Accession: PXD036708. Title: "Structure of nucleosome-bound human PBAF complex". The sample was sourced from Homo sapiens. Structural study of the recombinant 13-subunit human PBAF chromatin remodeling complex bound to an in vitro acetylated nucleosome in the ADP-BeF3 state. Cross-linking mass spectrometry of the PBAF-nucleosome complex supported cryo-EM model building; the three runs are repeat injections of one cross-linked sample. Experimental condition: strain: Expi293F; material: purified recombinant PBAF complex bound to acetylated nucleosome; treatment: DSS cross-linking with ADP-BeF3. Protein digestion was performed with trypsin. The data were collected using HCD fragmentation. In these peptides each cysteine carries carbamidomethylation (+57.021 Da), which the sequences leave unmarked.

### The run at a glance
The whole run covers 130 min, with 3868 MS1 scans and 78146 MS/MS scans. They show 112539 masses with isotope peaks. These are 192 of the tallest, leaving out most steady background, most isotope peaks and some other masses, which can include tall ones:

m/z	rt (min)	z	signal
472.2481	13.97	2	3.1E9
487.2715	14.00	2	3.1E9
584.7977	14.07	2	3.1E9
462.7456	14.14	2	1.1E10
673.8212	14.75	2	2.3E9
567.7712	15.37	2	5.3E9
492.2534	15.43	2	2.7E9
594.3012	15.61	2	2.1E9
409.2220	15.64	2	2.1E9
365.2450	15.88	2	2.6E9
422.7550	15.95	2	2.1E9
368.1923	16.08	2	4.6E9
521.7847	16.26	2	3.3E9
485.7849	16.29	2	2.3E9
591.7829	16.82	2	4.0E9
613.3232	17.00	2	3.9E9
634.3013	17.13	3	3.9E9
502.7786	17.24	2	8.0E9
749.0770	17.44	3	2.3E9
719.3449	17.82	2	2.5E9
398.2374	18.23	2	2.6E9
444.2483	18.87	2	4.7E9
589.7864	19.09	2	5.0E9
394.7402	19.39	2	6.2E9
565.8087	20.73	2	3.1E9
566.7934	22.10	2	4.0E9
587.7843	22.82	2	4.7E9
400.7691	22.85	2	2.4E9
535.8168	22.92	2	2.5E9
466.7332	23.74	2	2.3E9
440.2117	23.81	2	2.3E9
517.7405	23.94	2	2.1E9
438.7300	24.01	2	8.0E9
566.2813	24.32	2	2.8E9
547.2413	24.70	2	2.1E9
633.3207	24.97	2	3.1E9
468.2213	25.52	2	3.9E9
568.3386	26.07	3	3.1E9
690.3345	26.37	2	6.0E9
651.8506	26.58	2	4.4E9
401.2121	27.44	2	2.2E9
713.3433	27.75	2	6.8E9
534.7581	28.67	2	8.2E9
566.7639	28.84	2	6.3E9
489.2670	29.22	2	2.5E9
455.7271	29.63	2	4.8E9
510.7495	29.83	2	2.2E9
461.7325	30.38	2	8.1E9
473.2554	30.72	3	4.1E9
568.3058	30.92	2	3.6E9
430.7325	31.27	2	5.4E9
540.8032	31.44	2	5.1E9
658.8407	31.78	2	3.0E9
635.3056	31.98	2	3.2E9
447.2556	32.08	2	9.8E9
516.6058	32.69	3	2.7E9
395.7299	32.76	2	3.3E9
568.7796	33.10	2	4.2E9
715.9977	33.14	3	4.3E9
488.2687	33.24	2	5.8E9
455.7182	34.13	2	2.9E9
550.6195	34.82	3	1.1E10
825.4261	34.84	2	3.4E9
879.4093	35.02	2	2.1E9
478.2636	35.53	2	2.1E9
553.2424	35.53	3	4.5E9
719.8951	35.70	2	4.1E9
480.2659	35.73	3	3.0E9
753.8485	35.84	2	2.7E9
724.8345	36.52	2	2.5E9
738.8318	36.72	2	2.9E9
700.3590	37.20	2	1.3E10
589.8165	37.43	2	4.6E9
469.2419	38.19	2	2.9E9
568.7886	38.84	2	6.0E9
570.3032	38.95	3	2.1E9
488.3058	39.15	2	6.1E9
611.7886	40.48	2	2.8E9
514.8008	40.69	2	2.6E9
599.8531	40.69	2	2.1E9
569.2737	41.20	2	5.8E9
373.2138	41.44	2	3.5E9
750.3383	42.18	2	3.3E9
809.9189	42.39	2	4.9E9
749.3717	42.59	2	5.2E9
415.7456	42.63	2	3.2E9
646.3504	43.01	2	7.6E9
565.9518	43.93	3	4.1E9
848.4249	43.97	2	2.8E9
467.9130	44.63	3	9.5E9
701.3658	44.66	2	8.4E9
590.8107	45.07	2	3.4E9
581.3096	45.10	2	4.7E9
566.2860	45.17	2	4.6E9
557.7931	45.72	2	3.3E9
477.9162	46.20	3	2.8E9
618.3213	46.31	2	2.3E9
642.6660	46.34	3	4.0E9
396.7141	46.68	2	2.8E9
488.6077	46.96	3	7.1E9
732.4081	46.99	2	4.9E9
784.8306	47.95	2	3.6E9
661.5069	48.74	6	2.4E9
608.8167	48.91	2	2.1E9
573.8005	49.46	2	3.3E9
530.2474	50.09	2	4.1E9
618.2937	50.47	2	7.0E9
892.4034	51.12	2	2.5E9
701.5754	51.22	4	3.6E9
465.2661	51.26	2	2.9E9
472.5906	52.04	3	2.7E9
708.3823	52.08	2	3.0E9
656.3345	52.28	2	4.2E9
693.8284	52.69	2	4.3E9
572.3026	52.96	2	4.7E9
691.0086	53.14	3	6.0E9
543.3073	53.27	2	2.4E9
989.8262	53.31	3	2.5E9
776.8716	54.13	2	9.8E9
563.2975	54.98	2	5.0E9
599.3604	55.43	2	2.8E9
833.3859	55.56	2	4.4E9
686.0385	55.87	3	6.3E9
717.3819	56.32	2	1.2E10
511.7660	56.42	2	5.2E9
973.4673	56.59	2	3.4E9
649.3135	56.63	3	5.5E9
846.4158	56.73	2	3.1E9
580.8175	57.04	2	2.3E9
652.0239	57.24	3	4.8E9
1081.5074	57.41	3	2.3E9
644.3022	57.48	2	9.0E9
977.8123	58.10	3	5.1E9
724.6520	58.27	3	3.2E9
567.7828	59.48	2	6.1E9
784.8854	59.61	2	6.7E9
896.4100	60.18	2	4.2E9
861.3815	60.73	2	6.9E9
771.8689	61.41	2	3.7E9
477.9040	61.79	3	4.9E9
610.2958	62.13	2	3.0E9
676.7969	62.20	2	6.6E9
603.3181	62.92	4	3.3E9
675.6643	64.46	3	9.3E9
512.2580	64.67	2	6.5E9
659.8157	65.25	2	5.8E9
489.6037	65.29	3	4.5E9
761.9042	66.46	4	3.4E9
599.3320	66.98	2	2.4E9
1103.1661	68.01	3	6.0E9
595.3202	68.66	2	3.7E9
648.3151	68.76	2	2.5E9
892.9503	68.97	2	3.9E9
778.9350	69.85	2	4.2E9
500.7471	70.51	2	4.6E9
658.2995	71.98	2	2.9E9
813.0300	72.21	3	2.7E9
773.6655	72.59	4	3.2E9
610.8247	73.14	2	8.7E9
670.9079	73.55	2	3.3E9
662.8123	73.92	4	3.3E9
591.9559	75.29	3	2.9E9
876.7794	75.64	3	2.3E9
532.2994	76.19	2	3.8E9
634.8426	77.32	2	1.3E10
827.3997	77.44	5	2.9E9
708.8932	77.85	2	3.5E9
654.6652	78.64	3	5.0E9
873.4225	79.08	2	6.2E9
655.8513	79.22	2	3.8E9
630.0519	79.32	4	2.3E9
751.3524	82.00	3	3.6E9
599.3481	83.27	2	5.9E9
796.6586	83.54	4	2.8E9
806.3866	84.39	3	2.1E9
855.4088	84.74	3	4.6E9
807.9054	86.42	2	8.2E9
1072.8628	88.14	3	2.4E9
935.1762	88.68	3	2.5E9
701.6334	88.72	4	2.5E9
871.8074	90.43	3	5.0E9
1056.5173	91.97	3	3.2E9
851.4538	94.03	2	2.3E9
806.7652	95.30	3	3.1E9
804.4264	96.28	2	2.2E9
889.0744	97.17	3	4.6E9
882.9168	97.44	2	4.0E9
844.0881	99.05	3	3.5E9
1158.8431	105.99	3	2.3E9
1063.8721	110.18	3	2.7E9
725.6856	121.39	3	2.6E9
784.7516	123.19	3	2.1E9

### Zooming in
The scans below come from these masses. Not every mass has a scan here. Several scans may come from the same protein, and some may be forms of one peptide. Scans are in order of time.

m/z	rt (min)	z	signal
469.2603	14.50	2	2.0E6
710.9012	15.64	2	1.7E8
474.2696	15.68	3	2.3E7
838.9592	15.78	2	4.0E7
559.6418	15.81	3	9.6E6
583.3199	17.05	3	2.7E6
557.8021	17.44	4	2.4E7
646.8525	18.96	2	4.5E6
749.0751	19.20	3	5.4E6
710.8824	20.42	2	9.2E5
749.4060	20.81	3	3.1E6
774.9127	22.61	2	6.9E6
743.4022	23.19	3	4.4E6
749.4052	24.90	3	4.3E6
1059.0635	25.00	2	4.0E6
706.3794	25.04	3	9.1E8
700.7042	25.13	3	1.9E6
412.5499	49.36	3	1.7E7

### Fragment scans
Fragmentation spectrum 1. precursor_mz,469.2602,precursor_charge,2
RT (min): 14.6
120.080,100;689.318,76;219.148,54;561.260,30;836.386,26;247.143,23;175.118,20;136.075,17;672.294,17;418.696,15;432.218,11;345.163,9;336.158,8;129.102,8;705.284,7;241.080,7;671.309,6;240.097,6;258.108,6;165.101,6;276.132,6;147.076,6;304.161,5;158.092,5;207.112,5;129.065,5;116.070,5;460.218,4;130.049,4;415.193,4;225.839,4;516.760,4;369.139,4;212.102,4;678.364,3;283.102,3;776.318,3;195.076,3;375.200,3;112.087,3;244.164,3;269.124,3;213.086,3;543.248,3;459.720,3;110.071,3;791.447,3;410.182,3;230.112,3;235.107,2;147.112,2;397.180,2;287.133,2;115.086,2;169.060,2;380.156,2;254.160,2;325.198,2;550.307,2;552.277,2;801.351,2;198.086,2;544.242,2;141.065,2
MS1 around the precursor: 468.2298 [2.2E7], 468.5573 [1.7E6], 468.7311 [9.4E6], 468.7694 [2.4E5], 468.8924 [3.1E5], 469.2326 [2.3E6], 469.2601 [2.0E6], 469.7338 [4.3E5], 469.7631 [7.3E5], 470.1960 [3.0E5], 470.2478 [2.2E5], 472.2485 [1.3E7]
Labelled peaks:
| m/z | ion |
|---|---|
| 147.076 | y1 +Q |
| 254.160 | b2 +RP |
| 325.198 | b3 +A |
| 550.307 | b5 +PQ |
| 678.364 | b6 +Q |
| 791.447 | b7 +I |
| 129.065 | y1-H2O |
| 130.049 | y1-NH3 |
| 112.087 | immonium R-NH3 |
Putative peptide: RPAPQQIQ
Est. probability: 0.60

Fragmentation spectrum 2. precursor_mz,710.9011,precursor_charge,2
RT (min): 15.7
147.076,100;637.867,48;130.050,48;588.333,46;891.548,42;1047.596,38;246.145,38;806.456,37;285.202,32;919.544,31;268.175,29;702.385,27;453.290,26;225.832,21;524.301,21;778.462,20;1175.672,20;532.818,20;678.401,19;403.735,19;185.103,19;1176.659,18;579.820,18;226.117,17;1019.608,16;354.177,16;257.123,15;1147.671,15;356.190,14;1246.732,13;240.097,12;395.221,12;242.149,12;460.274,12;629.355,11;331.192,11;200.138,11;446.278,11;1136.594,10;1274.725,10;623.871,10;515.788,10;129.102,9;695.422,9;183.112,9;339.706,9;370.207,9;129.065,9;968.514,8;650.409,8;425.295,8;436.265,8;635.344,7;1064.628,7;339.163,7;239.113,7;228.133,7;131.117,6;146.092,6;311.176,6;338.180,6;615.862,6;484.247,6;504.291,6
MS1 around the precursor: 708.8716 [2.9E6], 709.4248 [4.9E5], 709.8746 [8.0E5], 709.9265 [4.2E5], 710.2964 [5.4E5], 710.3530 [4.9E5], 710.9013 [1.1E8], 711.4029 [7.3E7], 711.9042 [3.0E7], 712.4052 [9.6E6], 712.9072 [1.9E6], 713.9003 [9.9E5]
Labelled peaks:
| m/z | ion |
|---|---|
| 147.076 | y1 +Q |
| 246.145 | y2 +V |
| 968.514 | y8 |
| 1136.594 | y10 +PA |
| 285.202 | b2 +KR |
| 453.290 | b4 +PA |
| 678.401 | b6 +PQ |
| 339.706 | b6(2+) |
| 806.456 | b7 +Q |
| 403.735 | b7(2+) |
| 919.544 | b8 +I |
| 460.274 | b8(2+) |
| 1047.596 | b9 +Q |
| 524.301 | b9(2+) |
| 1175.672 | b10 +Q |
| 588.333 | b10(2+) |
| 1274.725 | b11 +V |
| 637.867 | b11(2+) |
| 129.065 | y1-H2O |
| 130.050 | y1-NH3 |
| 228.133 | y2-H2O |
| 356.190 | y3-H2O |
| 484.247 | y4-H2O |
| 268.175 | b2-NH3 |
| 436.265 | b4-NH3 |
| 331.192 | b6-NH3(2+) |
| 395.221 | b7-NH3(2+) |
| 515.788 | b9-NH3(2+) |
| 579.820 | b10-NH3(2+) |
| 629.355 | b11-NH3(2+) |
| 425.295 | a4 |
| 650.409 | a6 |
| 778.462 | a7 |
| 891.548 | a8 |
| 1019.608 | a9 |
| 1147.671 | a10 |
| 1246.732 | a11 |
| 702.385 | precursor-NH3(2+) |
| 226.117 | int. PQ |
| 242.149 | int. QI |
| 257.123 | int. QQ |
| 354.177 | int. PQQ |
| 370.207 | int. QQI |
| 635.344 | int. PAPQQI |
Putative peptide: KRPAPQQIQQVQ
Est. probability: 0.99

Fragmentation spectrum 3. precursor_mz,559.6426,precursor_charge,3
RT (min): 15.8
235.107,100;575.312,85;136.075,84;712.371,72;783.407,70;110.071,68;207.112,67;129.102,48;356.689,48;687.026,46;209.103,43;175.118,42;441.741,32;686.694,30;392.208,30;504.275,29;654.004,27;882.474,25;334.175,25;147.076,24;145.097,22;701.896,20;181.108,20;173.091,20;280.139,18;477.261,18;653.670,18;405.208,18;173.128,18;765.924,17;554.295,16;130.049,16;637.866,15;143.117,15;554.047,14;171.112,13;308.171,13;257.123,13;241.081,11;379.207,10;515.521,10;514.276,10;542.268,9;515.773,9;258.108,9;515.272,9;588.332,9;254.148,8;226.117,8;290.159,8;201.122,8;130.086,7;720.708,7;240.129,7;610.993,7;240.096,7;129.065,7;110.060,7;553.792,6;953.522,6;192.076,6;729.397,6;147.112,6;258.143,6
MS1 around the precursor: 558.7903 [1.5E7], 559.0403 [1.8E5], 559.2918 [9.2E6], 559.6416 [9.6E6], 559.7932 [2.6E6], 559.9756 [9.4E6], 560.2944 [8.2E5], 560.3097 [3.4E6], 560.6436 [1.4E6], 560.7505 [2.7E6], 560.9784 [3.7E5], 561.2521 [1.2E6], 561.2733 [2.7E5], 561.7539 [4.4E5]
Against scan 2, this peptide measures about 256.12 Da heavier. Recurring here: that scan's b10(2+), b11(2+) and y1.
Labelled peaks:
| m/z | ion |
|---|---|
| 147.076 | y1 +Q |
| 588.332 | b10(2+) |
| 637.866 | b11(2+) +V |
| 701.896 | b12(2+) +Q |
| 765.924 | b13(2+) +Q |
| 129.065 | y1-H2O |
| 130.049 | y1-NH3 |
| 257.123 | y2-H2O |
| 258.108 | y2-NH3 |
Putative peptide: KRPAPQQIQQVQQQ
Est. probability: 0.80

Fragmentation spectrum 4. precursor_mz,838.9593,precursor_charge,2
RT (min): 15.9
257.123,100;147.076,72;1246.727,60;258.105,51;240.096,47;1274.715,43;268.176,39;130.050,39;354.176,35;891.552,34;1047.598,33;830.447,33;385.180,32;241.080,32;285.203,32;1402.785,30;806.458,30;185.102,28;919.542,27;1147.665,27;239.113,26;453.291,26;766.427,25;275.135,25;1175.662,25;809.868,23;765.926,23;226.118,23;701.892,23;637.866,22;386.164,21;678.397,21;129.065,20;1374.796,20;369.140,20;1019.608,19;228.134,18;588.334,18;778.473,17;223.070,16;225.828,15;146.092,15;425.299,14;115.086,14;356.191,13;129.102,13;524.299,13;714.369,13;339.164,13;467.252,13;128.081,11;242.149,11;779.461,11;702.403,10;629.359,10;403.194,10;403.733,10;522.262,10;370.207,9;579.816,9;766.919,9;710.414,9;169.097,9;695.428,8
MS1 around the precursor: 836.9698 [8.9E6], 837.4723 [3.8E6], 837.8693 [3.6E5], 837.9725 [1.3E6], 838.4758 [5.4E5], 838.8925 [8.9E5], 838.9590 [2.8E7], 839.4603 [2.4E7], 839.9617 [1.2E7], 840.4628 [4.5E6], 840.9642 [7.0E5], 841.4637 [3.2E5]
Relative to scan 2, this peptide measures about 256.12 Da heavier. The peaks in common include scan 2's b8, b9, b9(2+), b10, b10(2+), b11, b11(2+) and y1.
Labelled peaks:
| m/z | ion |
|---|---|
| 147.076 | y1 +Q |
| 275.135 | y2 +Q |
| 403.194 | y3 +Q |
| 285.203 | b2 +KR |
| 453.291 | b4 +PA |
| 678.397 | b6 +PQ |
| 806.458 | b7 +Q |
| 403.733 | b7(2+) |
| 919.542 | b8 +I |
| 1047.598 | b9 +Q |
| 524.299 | b9(2+) |
| 1175.662 | b10 +Q |
| 588.334 | b10(2+) |
| 1274.715 | b11 +V |
| 637.866 | b11(2+) |
| 1402.785 | b12 +Q |
| 701.892 | b12(2+) |
| 765.926 | b13(2+) +Q |
| 129.065 | y1-H2O |
| 130.050 | y1-NH3 |
| 257.123 | y2-H2O |
| 258.105 | y2-NH3 |
| 385.180 | y3-H2O |
| 386.164 | y3-NH3 |
| 268.176 | b2-NH3 |
| 579.816 | b10-NH3(2+) |
| 629.359 | b11-NH3(2+) |
| 425.299 | a4 |
| 891.552 | a8 |
| 1019.608 | a9 |
| 1147.665 | a10 |
| 1246.727 | a11 |
| 1374.796 | a12 |
| 830.447 | precursor-NH3(2+) |
| 169.097 | int. PA |
| 226.118 | int. PQ |
| 228.134 | int. QV |
| 242.149 | int. QI |
| 354.176 | int. PQQ |
| 356.191 | int. QQV |
| 370.207 | int. QQI |
| 522.262 | int. PAPQQ |
| 766.427 | b13(2+)+i |
Putative peptide: KRPAPQQIQQVQQQ
Est. probability: 0.99

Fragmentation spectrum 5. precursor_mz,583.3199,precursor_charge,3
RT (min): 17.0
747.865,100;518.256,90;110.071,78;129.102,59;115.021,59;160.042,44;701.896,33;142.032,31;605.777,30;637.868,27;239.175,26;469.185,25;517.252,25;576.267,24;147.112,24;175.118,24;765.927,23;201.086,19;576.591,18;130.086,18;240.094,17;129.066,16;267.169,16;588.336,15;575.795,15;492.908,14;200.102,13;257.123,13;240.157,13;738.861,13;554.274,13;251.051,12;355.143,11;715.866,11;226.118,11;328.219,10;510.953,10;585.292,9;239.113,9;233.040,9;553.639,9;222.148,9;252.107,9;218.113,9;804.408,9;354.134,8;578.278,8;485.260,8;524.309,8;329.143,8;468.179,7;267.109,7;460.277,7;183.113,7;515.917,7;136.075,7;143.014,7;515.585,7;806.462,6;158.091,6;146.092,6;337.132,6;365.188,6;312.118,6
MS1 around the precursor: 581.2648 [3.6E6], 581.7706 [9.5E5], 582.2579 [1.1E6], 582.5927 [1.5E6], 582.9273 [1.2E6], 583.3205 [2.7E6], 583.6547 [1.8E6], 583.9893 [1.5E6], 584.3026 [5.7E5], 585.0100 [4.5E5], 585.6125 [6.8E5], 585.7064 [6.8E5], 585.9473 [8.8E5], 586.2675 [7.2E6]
Against scan 4, the neutral mass is about 71.03 Da heavier. Recurring here: that scan's b7, b9(2+), b10(2+), b11(2+), b12(2+) and b13(2+). Shifted by that mass: that scan's y1 to 218.113 (y2 here).
Labelled peaks:
| m/z | ion |
|---|---|
| 218.113 | y2 +QA |
| 806.462 | b7 |
| 460.277 | b8(2+) +I |
| 524.309 | b9(2+) +Q |
| 588.336 | b10(2+) +Q |
| 637.868 | b11(2+) +V |
| 701.896 | b12(2+) +Q |
| 765.927 | b13(2+) +Q |
| 200.102 | y2-H2O |
| 201.086 | y2-NH3 |
| 329.143 | y3-NH3 |
Putative peptide: KRPAPQQIQQVQQQA
Est. probability: 0.90

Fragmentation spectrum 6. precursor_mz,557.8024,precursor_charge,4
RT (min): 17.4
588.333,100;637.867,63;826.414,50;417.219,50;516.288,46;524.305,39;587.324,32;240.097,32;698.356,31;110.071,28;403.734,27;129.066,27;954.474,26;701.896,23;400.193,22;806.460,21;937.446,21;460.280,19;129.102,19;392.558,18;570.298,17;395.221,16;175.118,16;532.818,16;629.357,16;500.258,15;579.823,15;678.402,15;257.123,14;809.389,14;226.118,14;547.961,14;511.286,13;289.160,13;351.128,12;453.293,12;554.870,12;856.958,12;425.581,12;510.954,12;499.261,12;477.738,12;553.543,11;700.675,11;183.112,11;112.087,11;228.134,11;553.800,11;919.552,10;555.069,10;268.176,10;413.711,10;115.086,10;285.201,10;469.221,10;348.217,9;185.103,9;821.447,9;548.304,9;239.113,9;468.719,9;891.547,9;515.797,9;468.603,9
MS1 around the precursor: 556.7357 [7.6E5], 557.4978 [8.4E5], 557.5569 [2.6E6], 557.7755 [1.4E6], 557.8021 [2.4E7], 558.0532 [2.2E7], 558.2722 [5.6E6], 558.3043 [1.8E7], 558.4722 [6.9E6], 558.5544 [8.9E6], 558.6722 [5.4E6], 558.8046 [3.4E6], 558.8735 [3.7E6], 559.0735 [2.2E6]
Compared with scan 5, the neutral mass is about 480.24 Da heavier. Recurring here: scan 5's b7, b8(2+), b9(2+), b10(2+), b11(2+) and b12(2+). Shifted by that mass: scan 5's y2 to 698.356 (y6 here).
Labelled peaks:
| m/z | ion |
|---|---|
| 175.118 | y1 +R |
| 289.160 | y2 +N |
| 417.219 | y3 +Q |
| 516.288 | y4 +V |
| 587.324 | y5 +A |
| 698.356 | y6 +Q[Ammonia-loss] |
| 826.414 | y7 +Q |
| 413.711 | y7(2+) |
| 954.474 | y8 +Q |
| 477.738 | y8(2+) |
| 285.201 | b2 +KR |
| 453.293 | b4 +PA |
| 678.402 | b6 +PQ |
| 806.460 | b7 +Q |
| 403.734 | b7(2+) |
| 919.552 | b8 +I |
| 460.280 | b8(2+) |
| 524.305 | b9(2+) +Q |
| 588.333 | b10(2+) +Q |
| 392.558 | b10(3+) |
| 637.867 | b11(2+) +V |
| 425.581 | b11(3+) |
| 701.896 | b12(2+) +Q |
| 510.954 | b13(3+) +Q |
| 821.447 | b14(2+) +Q[Ammonia-loss] |
| 547.961 | b14(3+) |
| 856.958 | b15(2+) +A |
| 400.193 | y3-NH3 |
| 499.261 | y4-NH3 |
| 570.298 | y5-NH3 |
| 809.389 | y7-NH3 |
| 937.446 | y8-NH3 |
| 268.176 | b2-NH3 |
| 395.221 | b7-NH3(2+) |
| 515.797 | b9-NH3(2+) |
| 579.823 | b10-NH3(2+) |
| 629.357 | b11-NH3(2+) |
| 891.547 | a8 |
| 553.543 | precursor-NH3(4+) |
| 226.118 | int. PQ |
| 228.134 | int. QV |
| 240.097 | int. QQ[Ammonia-loss] |
| 257.123 | int. QQ |
| 112.087 | immonium R-NH3 |
| 511.286 | b13(3+)+i |
Putative peptide: KRPAPQQIQQVQQQ[Ammonia-loss]AVQNR
Est. probability: 0.65
Alternatives: KRPAPQQIQQVQQ[Ammonia-loss]QAVQNR, probability 0.10
Too few site-determining ions to place the modification firmly.

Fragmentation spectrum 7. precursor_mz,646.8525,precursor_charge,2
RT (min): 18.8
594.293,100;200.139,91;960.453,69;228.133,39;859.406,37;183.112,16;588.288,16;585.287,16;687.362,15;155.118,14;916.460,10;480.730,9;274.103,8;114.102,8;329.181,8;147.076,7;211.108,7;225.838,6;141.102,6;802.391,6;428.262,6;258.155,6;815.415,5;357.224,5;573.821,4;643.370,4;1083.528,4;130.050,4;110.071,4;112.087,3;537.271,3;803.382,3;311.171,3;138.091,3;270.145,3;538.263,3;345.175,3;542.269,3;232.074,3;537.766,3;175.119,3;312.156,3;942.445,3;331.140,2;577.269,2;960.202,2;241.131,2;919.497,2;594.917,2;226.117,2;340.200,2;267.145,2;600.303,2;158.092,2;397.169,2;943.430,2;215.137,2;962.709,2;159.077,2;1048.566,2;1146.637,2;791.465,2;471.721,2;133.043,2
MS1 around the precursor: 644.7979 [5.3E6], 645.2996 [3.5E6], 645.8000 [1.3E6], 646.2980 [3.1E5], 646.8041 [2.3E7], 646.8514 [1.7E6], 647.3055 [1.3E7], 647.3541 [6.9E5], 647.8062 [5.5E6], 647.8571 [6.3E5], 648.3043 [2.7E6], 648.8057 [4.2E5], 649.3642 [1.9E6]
Labelled peaks: none
Putative peptide: none found

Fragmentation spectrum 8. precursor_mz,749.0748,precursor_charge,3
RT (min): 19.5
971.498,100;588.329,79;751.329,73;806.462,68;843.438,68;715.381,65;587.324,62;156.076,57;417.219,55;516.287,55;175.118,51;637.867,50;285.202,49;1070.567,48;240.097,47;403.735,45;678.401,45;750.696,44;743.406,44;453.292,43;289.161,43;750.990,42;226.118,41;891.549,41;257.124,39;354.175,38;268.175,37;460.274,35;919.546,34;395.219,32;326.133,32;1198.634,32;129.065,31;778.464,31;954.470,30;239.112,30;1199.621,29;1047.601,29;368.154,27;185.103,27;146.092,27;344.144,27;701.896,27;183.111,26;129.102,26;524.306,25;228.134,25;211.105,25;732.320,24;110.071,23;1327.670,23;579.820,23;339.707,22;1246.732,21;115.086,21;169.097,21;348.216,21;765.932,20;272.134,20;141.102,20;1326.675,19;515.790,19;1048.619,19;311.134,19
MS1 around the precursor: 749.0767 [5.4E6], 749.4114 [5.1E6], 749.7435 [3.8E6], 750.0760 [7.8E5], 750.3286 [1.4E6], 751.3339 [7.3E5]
Relative to scan 5, this peptide measures about 497.26 Da heavier. Recurring here: that scan's b7, b8(2+), b9(2+), b10(2+), b11(2+), b12(2+) and b13(2+). Moved by the same mass: scan 5's y2 to 715.381 (y6 here).
Labelled peaks:
| m/z | ion |
|---|---|
| 175.118 | y1 +R |
| 289.161 | y2 +N |
| 417.219 | y3 +Q |
| 516.287 | y4 +V |
| 587.324 | y5 +A |
| 715.381 | y6 +Q |
| 843.438 | y7 +Q |
| 971.498 | y8 +Q |
| 1070.567 | y9 +V |
| 1198.634 | y10 +Q |
| 1326.675 | y11 +Q |
| 285.202 | b2 +KR |
| 453.292 | b4 +PA |
| 678.401 | b6 +PQ |
| 339.707 | b6(2+) |
| 806.462 | b7 +Q |
| 403.735 | b7(2+) |
| 919.546 | b8 +I |
| 460.274 | b8(2+) |
| 1047.601 | b9 +Q |
| 524.306 | b9(2+) |
| 588.329 | b10(2+) +Q |
| 637.867 | b11(2+) +V |
| 701.896 | b12(2+) +Q |
| 765.932 | b13(2+) +Q |
| 272.134 | y2-NH3 |
| 954.470 | y8-NH3 |
| 268.175 | b2-NH3 |
| 395.219 | b7-NH3(2+) |
| 515.790 | b9-NH3(2+) |
| 579.820 | b10-NH3(2+) |
| 778.464 | a7 |
| 891.549 | a8 |
| 743.406 | precursor-NH3(3+) |
| 141.102 | int. PA-CO |
| 169.097 | int. PA |
| 226.118 | int. PQ |
| 228.134 | int. QV |
| 257.124 | int. QQ |
| 354.175 | int. PQQ |
| 1327.670 | y11+i |
Putative peptide: KRPAPQQIQQVQQQAVQNR
Est. probability: 0.99

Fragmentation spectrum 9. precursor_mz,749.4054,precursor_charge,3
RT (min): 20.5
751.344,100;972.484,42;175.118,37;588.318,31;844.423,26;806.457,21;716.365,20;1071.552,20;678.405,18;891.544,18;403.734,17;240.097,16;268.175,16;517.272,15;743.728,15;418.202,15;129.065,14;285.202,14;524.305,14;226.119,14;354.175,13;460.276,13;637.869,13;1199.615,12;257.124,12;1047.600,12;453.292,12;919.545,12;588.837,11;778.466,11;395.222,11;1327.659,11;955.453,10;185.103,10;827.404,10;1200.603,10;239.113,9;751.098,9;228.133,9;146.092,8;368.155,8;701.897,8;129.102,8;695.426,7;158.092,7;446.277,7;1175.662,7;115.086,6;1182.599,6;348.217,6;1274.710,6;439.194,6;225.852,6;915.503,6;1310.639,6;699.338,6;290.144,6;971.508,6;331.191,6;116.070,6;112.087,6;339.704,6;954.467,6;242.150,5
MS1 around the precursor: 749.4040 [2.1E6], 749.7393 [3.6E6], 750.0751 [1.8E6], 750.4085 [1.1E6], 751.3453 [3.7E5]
Relative to scan 8, the neutral mass is about 0.99 Da heavier. The peaks in common include that scan's b7(2+), b8, b8(2+), b9, b9(2+), b11(2+), b12(2+) and y1. Shifted by that mass: scan 8's y2 to 290.144, y3 to 418.202, y4 to 517.272, y6 to 716.365, y7 to 844.423.
Labelled peaks:
| m/z | ion |
|---|---|
| 175.118 | y1 +R |
| 290.144 | y2 +N[Deamidated] |
| 418.202 | y3 +Q |
| 517.272 | y4 +V |
| 716.365 | y6 +QA |
| 844.423 | y7 +Q |
| 972.484 | y8 +Q |
| 1071.552 | y9 +V |
| 1199.615 | y10 +Q |
| 1327.659 | y11 +Q |
| 285.202 | b2 +KR |
| 453.292 | b4 +PA |
| 678.405 | b6 +PQ |
| 339.704 | b6(2+) |
| 806.457 | b7 +Q |
| 403.734 | b7(2+) |
| 919.545 | b8 +I |
| 460.276 | b8(2+) |
| 1047.600 | b9 +Q |
| 524.305 | b9(2+) |
| 1175.662 | b10 +Q |
| 637.869 | b11(2+) +V |
| 701.897 | b12(2+) +Q |
| 158.092 | y1-NH3 |
| 699.338 | y6-NH3 |
| 827.404 | y7-NH3 |
| 955.453 | y8-NH3 |
| 1182.599 | y10-NH3 |
| 1310.639 | y11-NH3 |
| 268.175 | b2-NH3 |
| 331.191 | b6-NH3(2+) |
| 395.222 | b7-NH3(2+) |
| 778.466 | a7 |
| 891.544 | a8 |
| 743.728 | precursor-NH3(3+) |
| 226.119 | int. PQ |
| 228.133 | int. QV |
| 242.150 | int. QI |
| 257.124 | int. QQ |
| 354.175 | int. PQQ |
| 112.087 | immonium R-NH3 |
Putative peptide: KRPAPQQIQQVQQQAVQN[Deamidated]R
Est. probability: 0.99

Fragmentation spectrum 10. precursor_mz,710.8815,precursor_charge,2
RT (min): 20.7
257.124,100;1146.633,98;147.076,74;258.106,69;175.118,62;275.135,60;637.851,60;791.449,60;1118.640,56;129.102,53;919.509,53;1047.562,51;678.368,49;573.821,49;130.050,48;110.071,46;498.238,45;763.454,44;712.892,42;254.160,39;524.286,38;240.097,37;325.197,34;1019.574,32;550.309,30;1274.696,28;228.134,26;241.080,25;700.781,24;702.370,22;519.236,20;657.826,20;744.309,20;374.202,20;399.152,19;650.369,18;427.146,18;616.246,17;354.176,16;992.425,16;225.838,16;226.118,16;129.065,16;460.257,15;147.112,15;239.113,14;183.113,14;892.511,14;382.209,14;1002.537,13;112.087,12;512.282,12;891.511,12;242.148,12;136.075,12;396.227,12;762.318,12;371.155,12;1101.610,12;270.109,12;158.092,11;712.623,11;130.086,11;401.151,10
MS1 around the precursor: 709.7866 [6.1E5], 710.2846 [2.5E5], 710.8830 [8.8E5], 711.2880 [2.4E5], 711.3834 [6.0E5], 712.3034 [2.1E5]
Against scan 4, this peptide measures about 256.16 Da lighter. Shared peaks include scan 4's y1 and y2. Moved by the same mass, divided by the ion's charge: that scan's b7 to 550.309 (b5 here), b9 to 791.449 (b7 here), b9(2+) to 396.227 (b7(2+) here), b10 to 919.509 (b8 here), b10(2+) to 460.257 (b8(2+) here).
Labelled peaks:
| m/z | ion |
|---|---|
| 147.076 | y1 +Q |
| 275.135 | y2 +Q |
| 374.202 | y3 +V |
| 254.160 | b2 +RP |
| 325.197 | b3 +A |
| 550.309 | b5 +PQ |
| 678.368 | b6 +Q |
| 791.449 | b7 +I |
| 396.227 | b7(2+) |
| 919.509 | b8 +Q |
| 460.257 | b8(2+) |
| 1047.562 | b9 +Q |
| 524.286 | b9(2+) |
| 1146.633 | b10 +V |
| 573.821 | b10(2+) |
| 1274.696 | b11 +Q |
| 637.851 | b11(2+) |
| 129.065 | y1-H2O |
| 130.050 | y1-NH3 |
| 257.124 | y2-H2O |
| 258.106 | y2-NH3 |
| 650.369 | a6 |
| 763.454 | a7 |
| 891.511 | a8 |
| 1019.574 | a9 |
| 1118.640 | a10 |
| 702.370 | precursor-NH3(2+) |
| 226.118 | int. PQ |
| 228.134 | int. QV |
| 242.148 | int. QI |
| 354.176 | int. PQQ |
| 112.087 | immonium R-NH3 |
| 892.511 | a8+i |
Putative peptide: RPAPQQIQQVQQ
Est. probability: 0.99

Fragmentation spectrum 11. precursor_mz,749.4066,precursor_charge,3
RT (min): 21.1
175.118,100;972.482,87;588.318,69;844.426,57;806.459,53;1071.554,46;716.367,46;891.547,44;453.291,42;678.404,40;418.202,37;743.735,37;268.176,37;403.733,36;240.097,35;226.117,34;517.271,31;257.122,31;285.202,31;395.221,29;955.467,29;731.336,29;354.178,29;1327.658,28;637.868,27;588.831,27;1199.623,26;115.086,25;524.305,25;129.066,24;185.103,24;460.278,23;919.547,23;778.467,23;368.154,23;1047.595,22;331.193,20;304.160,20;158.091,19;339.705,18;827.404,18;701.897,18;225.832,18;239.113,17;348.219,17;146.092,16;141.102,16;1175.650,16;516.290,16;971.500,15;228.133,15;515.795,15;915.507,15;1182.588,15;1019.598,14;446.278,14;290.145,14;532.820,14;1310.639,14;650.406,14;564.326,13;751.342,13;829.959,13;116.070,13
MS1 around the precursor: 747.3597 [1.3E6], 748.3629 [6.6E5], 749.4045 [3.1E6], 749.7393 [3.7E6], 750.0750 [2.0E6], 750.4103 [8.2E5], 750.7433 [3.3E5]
The same precursor as scan 9. Recurring here: scan 9's y3, y4, y6, y7, y8, y9, y10 and y11.
Labelled peaks:
| m/z | ion |
|---|---|
| 175.118 | y1 +R |
| 290.145 | y2 +N[Deamidated] |
| 418.202 | y3 +Q |
| 517.271 | y4 +V |
| 716.367 | y6 +QA |
| 844.426 | y7 +Q |
| 972.482 | y8 +Q |
| 1071.554 | y9 +V |
| 1199.623 | y10 +Q |
| 1327.658 | y11 +Q |
| 285.202 | b2 +KR |
| 453.291 | b4 +PA |
| 678.404 | b6 +PQ |
| 339.705 | b6(2+) |
| 806.459 | b7 +Q |
| 403.733 | b7(2+) |
| 919.547 | b8 +I |
| 460.278 | b8(2+) |
| 1047.595 | b9 +Q |
| 524.305 | b9(2+) |
| 1175.650 | b10 +Q |
| 637.868 | b11(2+) +V |
| 701.897 | b12(2+) +Q |
| 829.959 | b14(2+) +QQ |
| 158.091 | y1-NH3 |
| 827.404 | y7-NH3 |
| 955.467 | y8-NH3 |
| 1182.588 | y10-NH3 |
| 1310.639 | y11-NH3 |
| 268.176 | b2-NH3 |
| 331.193 | b6-NH3(2+) |
| 395.221 | b7-NH3(2+) |
| 515.795 | b9-NH3(2+) |
| 650.406 | a6 |
| 778.467 | a7 |
| 891.547 | a8 |
| 743.735 | precursor-NH3(3+) |
| 226.117 | int. PQ |
| 228.133 | int. QV |
| 257.122 | int. QQ |
| 354.178 | int. PQQ |
Putative peptide: KRPAPQQIQQVQQQAVQN[Deamidated]R
Est. probability: 0.98

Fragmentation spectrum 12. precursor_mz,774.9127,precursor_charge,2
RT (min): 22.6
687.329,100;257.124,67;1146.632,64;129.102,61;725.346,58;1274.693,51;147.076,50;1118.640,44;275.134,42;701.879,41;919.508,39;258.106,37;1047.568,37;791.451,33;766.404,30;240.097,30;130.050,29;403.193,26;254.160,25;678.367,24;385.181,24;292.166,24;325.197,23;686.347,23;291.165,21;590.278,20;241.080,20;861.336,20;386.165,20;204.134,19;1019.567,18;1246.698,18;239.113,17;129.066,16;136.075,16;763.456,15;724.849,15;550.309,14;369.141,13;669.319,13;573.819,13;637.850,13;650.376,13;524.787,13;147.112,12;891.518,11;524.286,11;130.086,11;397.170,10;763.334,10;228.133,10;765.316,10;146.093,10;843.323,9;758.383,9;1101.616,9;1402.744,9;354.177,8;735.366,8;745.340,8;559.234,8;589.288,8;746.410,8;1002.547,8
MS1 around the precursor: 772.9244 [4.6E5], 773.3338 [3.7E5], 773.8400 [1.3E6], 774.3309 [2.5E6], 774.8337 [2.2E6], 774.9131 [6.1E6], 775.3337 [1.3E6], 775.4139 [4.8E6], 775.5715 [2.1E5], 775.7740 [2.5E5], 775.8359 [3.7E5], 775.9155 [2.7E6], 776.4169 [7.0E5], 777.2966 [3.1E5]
Compared with scan 10, the neutral mass is about 128.06 Da heavier. Recurring here: that scan's b9, b9(2+), b10, b10(2+), b11, b11(2+), y1 and y2.
Labelled peaks:
| m/z | ion |
|---|---|
| 147.076 | y1 +Q |
| 275.134 | y2 +Q |
| 403.193 | y3 +Q |
| 758.383 | y6 +QQV |
| 254.160 | b2 +RP |
| 325.197 | b3 +A |
| 550.309 | b5 +PQ |
| 678.367 | b6 +Q |
| 791.451 | b7 +I |
| 919.508 | b8 +Q |
| 1047.568 | b9 +Q |
| 524.286 | b9(2+) |
| 1146.632 | b10 +V |
| 573.819 | b10(2+) |
| 1274.693 | b11 +Q |
| 637.850 | b11(2+) |
| 1402.744 | b12 +Q |
| 701.879 | b12(2+) |
| 129.066 | y1-H2O |
| 130.050 | y1-NH3 |
| 257.124 | y2-H2O |
| 258.106 | y2-NH3 |
| 385.181 | y3-H2O |
| 386.165 | y3-NH3 |
| 763.456 | a7 |
| 891.518 | a8 |
| 1019.567 | a9 |
| 1118.640 | a10 |
| 1246.698 | a11 |
| 766.404 | precursor-NH3(2+) |
| 228.133 | int. QV |
| 354.177 | int. PQQ |
| 524.787 | b9(2+)+i |
Putative peptide: RPAPQQIQQVQQQ
Est. probability: 0.99

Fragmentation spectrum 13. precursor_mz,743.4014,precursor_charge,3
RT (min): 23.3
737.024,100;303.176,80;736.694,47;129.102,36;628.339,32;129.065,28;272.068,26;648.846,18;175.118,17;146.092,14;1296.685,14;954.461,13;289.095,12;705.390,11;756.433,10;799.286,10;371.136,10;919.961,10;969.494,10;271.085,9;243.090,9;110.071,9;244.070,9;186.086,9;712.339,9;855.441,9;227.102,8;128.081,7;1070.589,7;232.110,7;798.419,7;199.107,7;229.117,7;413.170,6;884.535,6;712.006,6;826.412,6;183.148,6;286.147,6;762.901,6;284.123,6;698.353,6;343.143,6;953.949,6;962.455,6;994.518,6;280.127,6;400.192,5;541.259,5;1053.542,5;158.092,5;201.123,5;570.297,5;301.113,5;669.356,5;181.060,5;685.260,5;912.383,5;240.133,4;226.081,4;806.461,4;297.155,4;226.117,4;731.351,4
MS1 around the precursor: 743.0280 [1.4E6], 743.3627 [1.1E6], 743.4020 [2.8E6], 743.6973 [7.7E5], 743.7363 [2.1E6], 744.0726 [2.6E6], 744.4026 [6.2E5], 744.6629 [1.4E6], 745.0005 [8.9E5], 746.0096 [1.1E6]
Labelled peaks:
| m/z | ion |
|---|---|
| 175.118 | y1 +R |
| 400.192 | y3 +QN[Ammonia-loss] |
| 570.297 | y5 +AV |
| 698.353 | y6 +Q |
| 826.412 | y7 +Q |
| 954.461 | y8 +Q |
| 1053.542 | y9 +V |
| 806.461 | b7 |
| 158.092 | y1-NH3 |
Putative peptide: KRPAPQQIQQVQQQAVQN[Ammonia-loss]R
Est. probability: 0.25
Alternatives: KRPAPQQIQQVQQQAVQ[Ammonia-loss]NR, probability 0.10
Too few site-determining ions to place the modification firmly.

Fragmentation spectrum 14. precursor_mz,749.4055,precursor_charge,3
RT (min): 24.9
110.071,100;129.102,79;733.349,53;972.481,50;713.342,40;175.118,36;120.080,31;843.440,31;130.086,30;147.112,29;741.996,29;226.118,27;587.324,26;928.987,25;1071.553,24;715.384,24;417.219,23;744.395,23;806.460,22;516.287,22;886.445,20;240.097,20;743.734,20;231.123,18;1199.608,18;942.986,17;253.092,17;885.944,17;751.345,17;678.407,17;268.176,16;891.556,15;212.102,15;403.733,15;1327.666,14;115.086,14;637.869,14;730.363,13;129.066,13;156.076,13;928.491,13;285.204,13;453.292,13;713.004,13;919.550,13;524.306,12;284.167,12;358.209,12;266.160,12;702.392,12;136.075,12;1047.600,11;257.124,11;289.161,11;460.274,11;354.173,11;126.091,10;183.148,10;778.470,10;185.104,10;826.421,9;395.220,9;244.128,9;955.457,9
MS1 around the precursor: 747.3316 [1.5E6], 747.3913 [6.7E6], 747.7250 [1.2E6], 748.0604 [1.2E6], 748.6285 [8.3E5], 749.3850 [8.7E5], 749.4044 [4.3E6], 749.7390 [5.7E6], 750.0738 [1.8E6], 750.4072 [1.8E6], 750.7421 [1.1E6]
The same precursor as scan 9, but 4 min later. A modification may sit on another residue here, which would move the fragments between the two sites. The peaks in common include that scan's b9, b9(2+), b11(2+), y1, y8, y9, y10 and y11.
Labelled peaks:
| m/z | ion |
|---|---|
| 175.118 | y1 +R |
| 289.161 | y2 +N |
| 417.219 | y3 +Q |
| 516.287 | y4 +V |
| 587.324 | y5 +A |
| 715.384 | y6 +Q |
| 843.440 | y7 +Q |
| 972.481 | y8 +Q[Deamidated] |
| 1071.553 | y9 +V |
| 1199.608 | y10 +Q |
| 1327.666 | y11 +Q |
| 285.204 | b2 +KR |
| 453.292 | b4 +PA |
| 678.407 | b6 +PQ |
| 806.460 | b7 +Q |
| 403.733 | b7(2+) |
| 919.550 | b8 +I |
| 460.274 | b8(2+) |
| 1047.600 | b9 +Q |
| 524.306 | b9(2+) |
| 637.869 | b11(2+) +QV |
| 702.392 | b12(2+) +Q[Deamidated] |
| 826.421 | y7-NH3 |
| 955.457 | y8-NH3 |
| 268.176 | b2-NH3 |
| 395.220 | b7-NH3(2+) |
| 778.470 | a7 |
| 743.734 | precursor-NH3(3+) |
| 354.173 | int. PQQ |
Putative peptide: KRPAPQQIQQVQ[Deamidated]QQAVQNR
Est. probability: 0.99

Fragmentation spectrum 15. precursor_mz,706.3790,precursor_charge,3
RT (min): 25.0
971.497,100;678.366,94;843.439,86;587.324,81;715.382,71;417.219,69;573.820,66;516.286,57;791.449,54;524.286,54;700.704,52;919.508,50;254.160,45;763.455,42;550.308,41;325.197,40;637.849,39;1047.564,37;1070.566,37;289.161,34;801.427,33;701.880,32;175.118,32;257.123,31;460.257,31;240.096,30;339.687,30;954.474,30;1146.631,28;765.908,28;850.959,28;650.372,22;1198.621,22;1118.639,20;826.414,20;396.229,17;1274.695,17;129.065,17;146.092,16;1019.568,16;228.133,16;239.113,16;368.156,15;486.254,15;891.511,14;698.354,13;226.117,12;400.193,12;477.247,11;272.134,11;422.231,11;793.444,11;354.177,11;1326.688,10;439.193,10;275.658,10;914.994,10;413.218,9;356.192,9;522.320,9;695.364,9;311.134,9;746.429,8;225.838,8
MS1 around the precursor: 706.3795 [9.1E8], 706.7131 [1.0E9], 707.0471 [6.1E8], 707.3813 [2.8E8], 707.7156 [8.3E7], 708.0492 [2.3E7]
Against scan 8, this peptide measures about 128.09 Da lighter. Recurring here: that scan's y4, y5, y6, y7, y8, y9, y10 and y11. Shifted by that mass, divided by the ion's charge: scan 8's b4 to 325.197 (b3 here), b6 to 550.308 (b5 here), b6(2+) to 275.658 (b5(2+) here), b7 to 678.366 (b6 here), b7(2+) to 339.687 (b6(2+) here).
Labelled peaks:
| m/z | ion |
|---|---|
| 175.118 | y1 +R |
| 289.161 | y2 +N |
| 417.219 | y3 +Q |
| 516.286 | y4 +V |
| 587.324 | y5 +A |
| 715.382 | y6 +Q |
| 843.439 | y7 +Q |
| 971.497 | y8 +Q |
| 486.254 | y8(2+) |
| 1070.566 | y9 +V |
| 1198.621 | y10 +Q |
| 1326.688 | y11 +Q |
| 254.160 | b2 +RP |
| 325.197 | b3 +A |
| 550.308 | b5 +PQ |
| 275.658 | b5(2+) |
| 678.366 | b6 +Q |
| 339.687 | b6(2+) |
| 791.449 | b7 +I |
| 396.229 | b7(2+) |
| 919.508 | b8 +Q |
| 460.257 | b8(2+) |
| 1047.564 | b9 +Q |
| 524.286 | b9(2+) |
| 1146.631 | b10 +V |
| 573.820 | b10(2+) |
| 1274.695 | b11 +Q |
| 637.849 | b11(2+) |
| 701.880 | b12(2+) +Q |
| 765.908 | b13(2+) +Q |
| 801.427 | b14(2+) +A |
| 850.959 | b15(2+) +V |
| 914.994 | b16(2+) +Q |
| 272.134 | y2-NH3 |
| 400.193 | y3-NH3 |
| 698.354 | y6-NH3 |
| 826.414 | y7-NH3 |
| 954.474 | y8-NH3 |
| 650.372 | a6 |
| 763.455 | a7 |
| 891.511 | a8 |
| 1019.568 | a9 |
| 1118.639 | a10 |
| 700.704 | precursor-NH3(3+) |
| 226.117 | int. PQ |
| 228.133 | int. QV |
| 257.123 | int. QQ |
| 354.177 | int. PQQ |
| 356.192 | int. QQV |
Putative peptide: RPAPQQIQQVQQQAVQNR
Est. probability: 0.99

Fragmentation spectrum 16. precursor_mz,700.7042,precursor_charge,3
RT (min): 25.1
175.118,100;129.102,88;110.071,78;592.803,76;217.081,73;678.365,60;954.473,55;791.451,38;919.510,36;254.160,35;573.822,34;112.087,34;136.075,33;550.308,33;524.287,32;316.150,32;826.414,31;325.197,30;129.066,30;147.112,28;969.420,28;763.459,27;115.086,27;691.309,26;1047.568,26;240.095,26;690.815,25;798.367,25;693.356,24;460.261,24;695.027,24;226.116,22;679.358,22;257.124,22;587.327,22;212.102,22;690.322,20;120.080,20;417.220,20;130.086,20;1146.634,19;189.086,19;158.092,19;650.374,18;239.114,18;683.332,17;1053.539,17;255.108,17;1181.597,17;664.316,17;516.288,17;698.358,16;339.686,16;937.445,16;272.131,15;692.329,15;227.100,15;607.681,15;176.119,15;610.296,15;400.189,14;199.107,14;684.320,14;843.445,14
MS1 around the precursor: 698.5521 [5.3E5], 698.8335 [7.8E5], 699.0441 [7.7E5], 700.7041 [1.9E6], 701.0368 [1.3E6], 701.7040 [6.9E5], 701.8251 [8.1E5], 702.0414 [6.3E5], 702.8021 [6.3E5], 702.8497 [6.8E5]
Against scan 15, the neutral mass is about 17.02 Da lighter. Shared peaks include that scan's b9(2+), b10, b10(2+), y1, y3, y4, y5 and y7. Shifted by that mass: scan 15's y8 to 954.473, y9 to 1053.539, y10 to 1181.597.
Labelled peaks:
| m/z | ion |
|---|---|
| 175.118 | y1 +R |
| 417.220 | y3 +QN |
| 516.288 | y4 +V |
| 587.327 | y5 +A |
| 843.445 | y7 +QQ |
| 954.473 | y8 +Q[Ammonia-loss] |
| 1053.539 | y9 +V |
| 1181.597 | y10 +Q |
| 254.160 | b2 +RP |
| 325.197 | b3 +A |
| 550.308 | b5 +PQ |
| 678.365 | b6 +Q |
| 339.686 | b6(2+) |
| 791.451 | b7 +I |
| 919.510 | b8 +Q |
| 460.261 | b8(2+) |
| 1047.568 | b9 +Q |
| 524.287 | b9(2+) |
| 1146.634 | b10 +V |
| 573.822 | b10(2+) |
| 158.092 | y1-NH3 |
| 272.131 | y2-NH3 |
| 400.189 | y3-NH3 |
| 698.358 | y6-NH3 |
| 826.414 | y7-NH3 |
| 937.445 | y8-NH3 |
| 650.374 | a6 |
| 763.459 | a7 |
| 695.027 | precursor-NH3(3+) |
| 212.102 | int. Q[Ammonia-loss]Q-CO |
| 226.116 | int. PQ |
| 240.095 | int. Q[Ammonia-loss]Q |
| 257.124 | int. QQ |
| 112.087 | immonium R-NH3 |
Putative peptide: RPAPQQIQQVQ[Ammonia-loss]QQAVQNR
Est. probability: 0.55
Alternatives: RPAPQQIQQVQQQ[Ammonia-loss]AVQNR, probability 0.15; RPAPQQIQQVQQ[Ammonia-loss]QAVQNR, probability 0.05
Too few site-determining ions to place the modification firmly.

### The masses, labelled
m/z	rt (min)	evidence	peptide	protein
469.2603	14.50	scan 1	RPAPQQIQ (uncertain)	SMARCD1, if the peptide is right
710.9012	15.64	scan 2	KRPAPQQIQQVQ	SMARCD1
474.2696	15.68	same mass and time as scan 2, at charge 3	KRPAPQQIQQVQ	SMARCD1
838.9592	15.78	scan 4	KRPAPQQIQQVQQQ	SMARCD1
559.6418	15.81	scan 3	KRPAPQQIQQVQQQ (uncertain)	SMARCD1, if the peptide is right
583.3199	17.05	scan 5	KRPAPQQIQQVQQQA	SMARCD1
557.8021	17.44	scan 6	KRPAPQQIQQVQQQ[Ammonia-loss]AVQNR (uncertain)	SMARCD1, if the peptide is right
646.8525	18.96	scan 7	unknown	-
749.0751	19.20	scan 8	KRPAPQQIQQVQQQAVQNR	SMARCD1
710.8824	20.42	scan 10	RPAPQQIQQVQQ	SMARCD1
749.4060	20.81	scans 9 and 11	KRPAPQQIQQVQQQAVQN[Deamidated]R	SMARCD1
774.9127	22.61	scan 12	RPAPQQIQQVQQQ	SMARCD1
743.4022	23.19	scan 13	KRPAPQQIQQVQQQAVQN[Ammonia-loss]R (only a guess)	SMARCD1, if the peptide is right
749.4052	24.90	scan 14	KRPAPQQIQQVQ[Deamidated]QQAVQNR	SMARCD1
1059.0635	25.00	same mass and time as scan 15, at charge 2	RPAPQQIQQVQQQAVQNR	SMARCD1
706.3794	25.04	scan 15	RPAPQQIQQVQQQAVQNR	SMARCD1
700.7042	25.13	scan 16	RPAPQQIQQVQ[Ammonia-loss]QQAVQNR (uncertain)	SMARCD1, if the peptide is right
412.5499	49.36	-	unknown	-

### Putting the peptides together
- Scans 2, 4, 5, 8, 9, 10, 11, 12, 14 and 15: 7 peptides of SWI/SNF-related matrix-associated actin-dependent regulator of chromatin subfamily D member 1 (SMARCD1, Q96GM5). These scans cover residues 101-119 of its 515 residues. Scans 1, 3, 6, 13 and 16 may belong here too.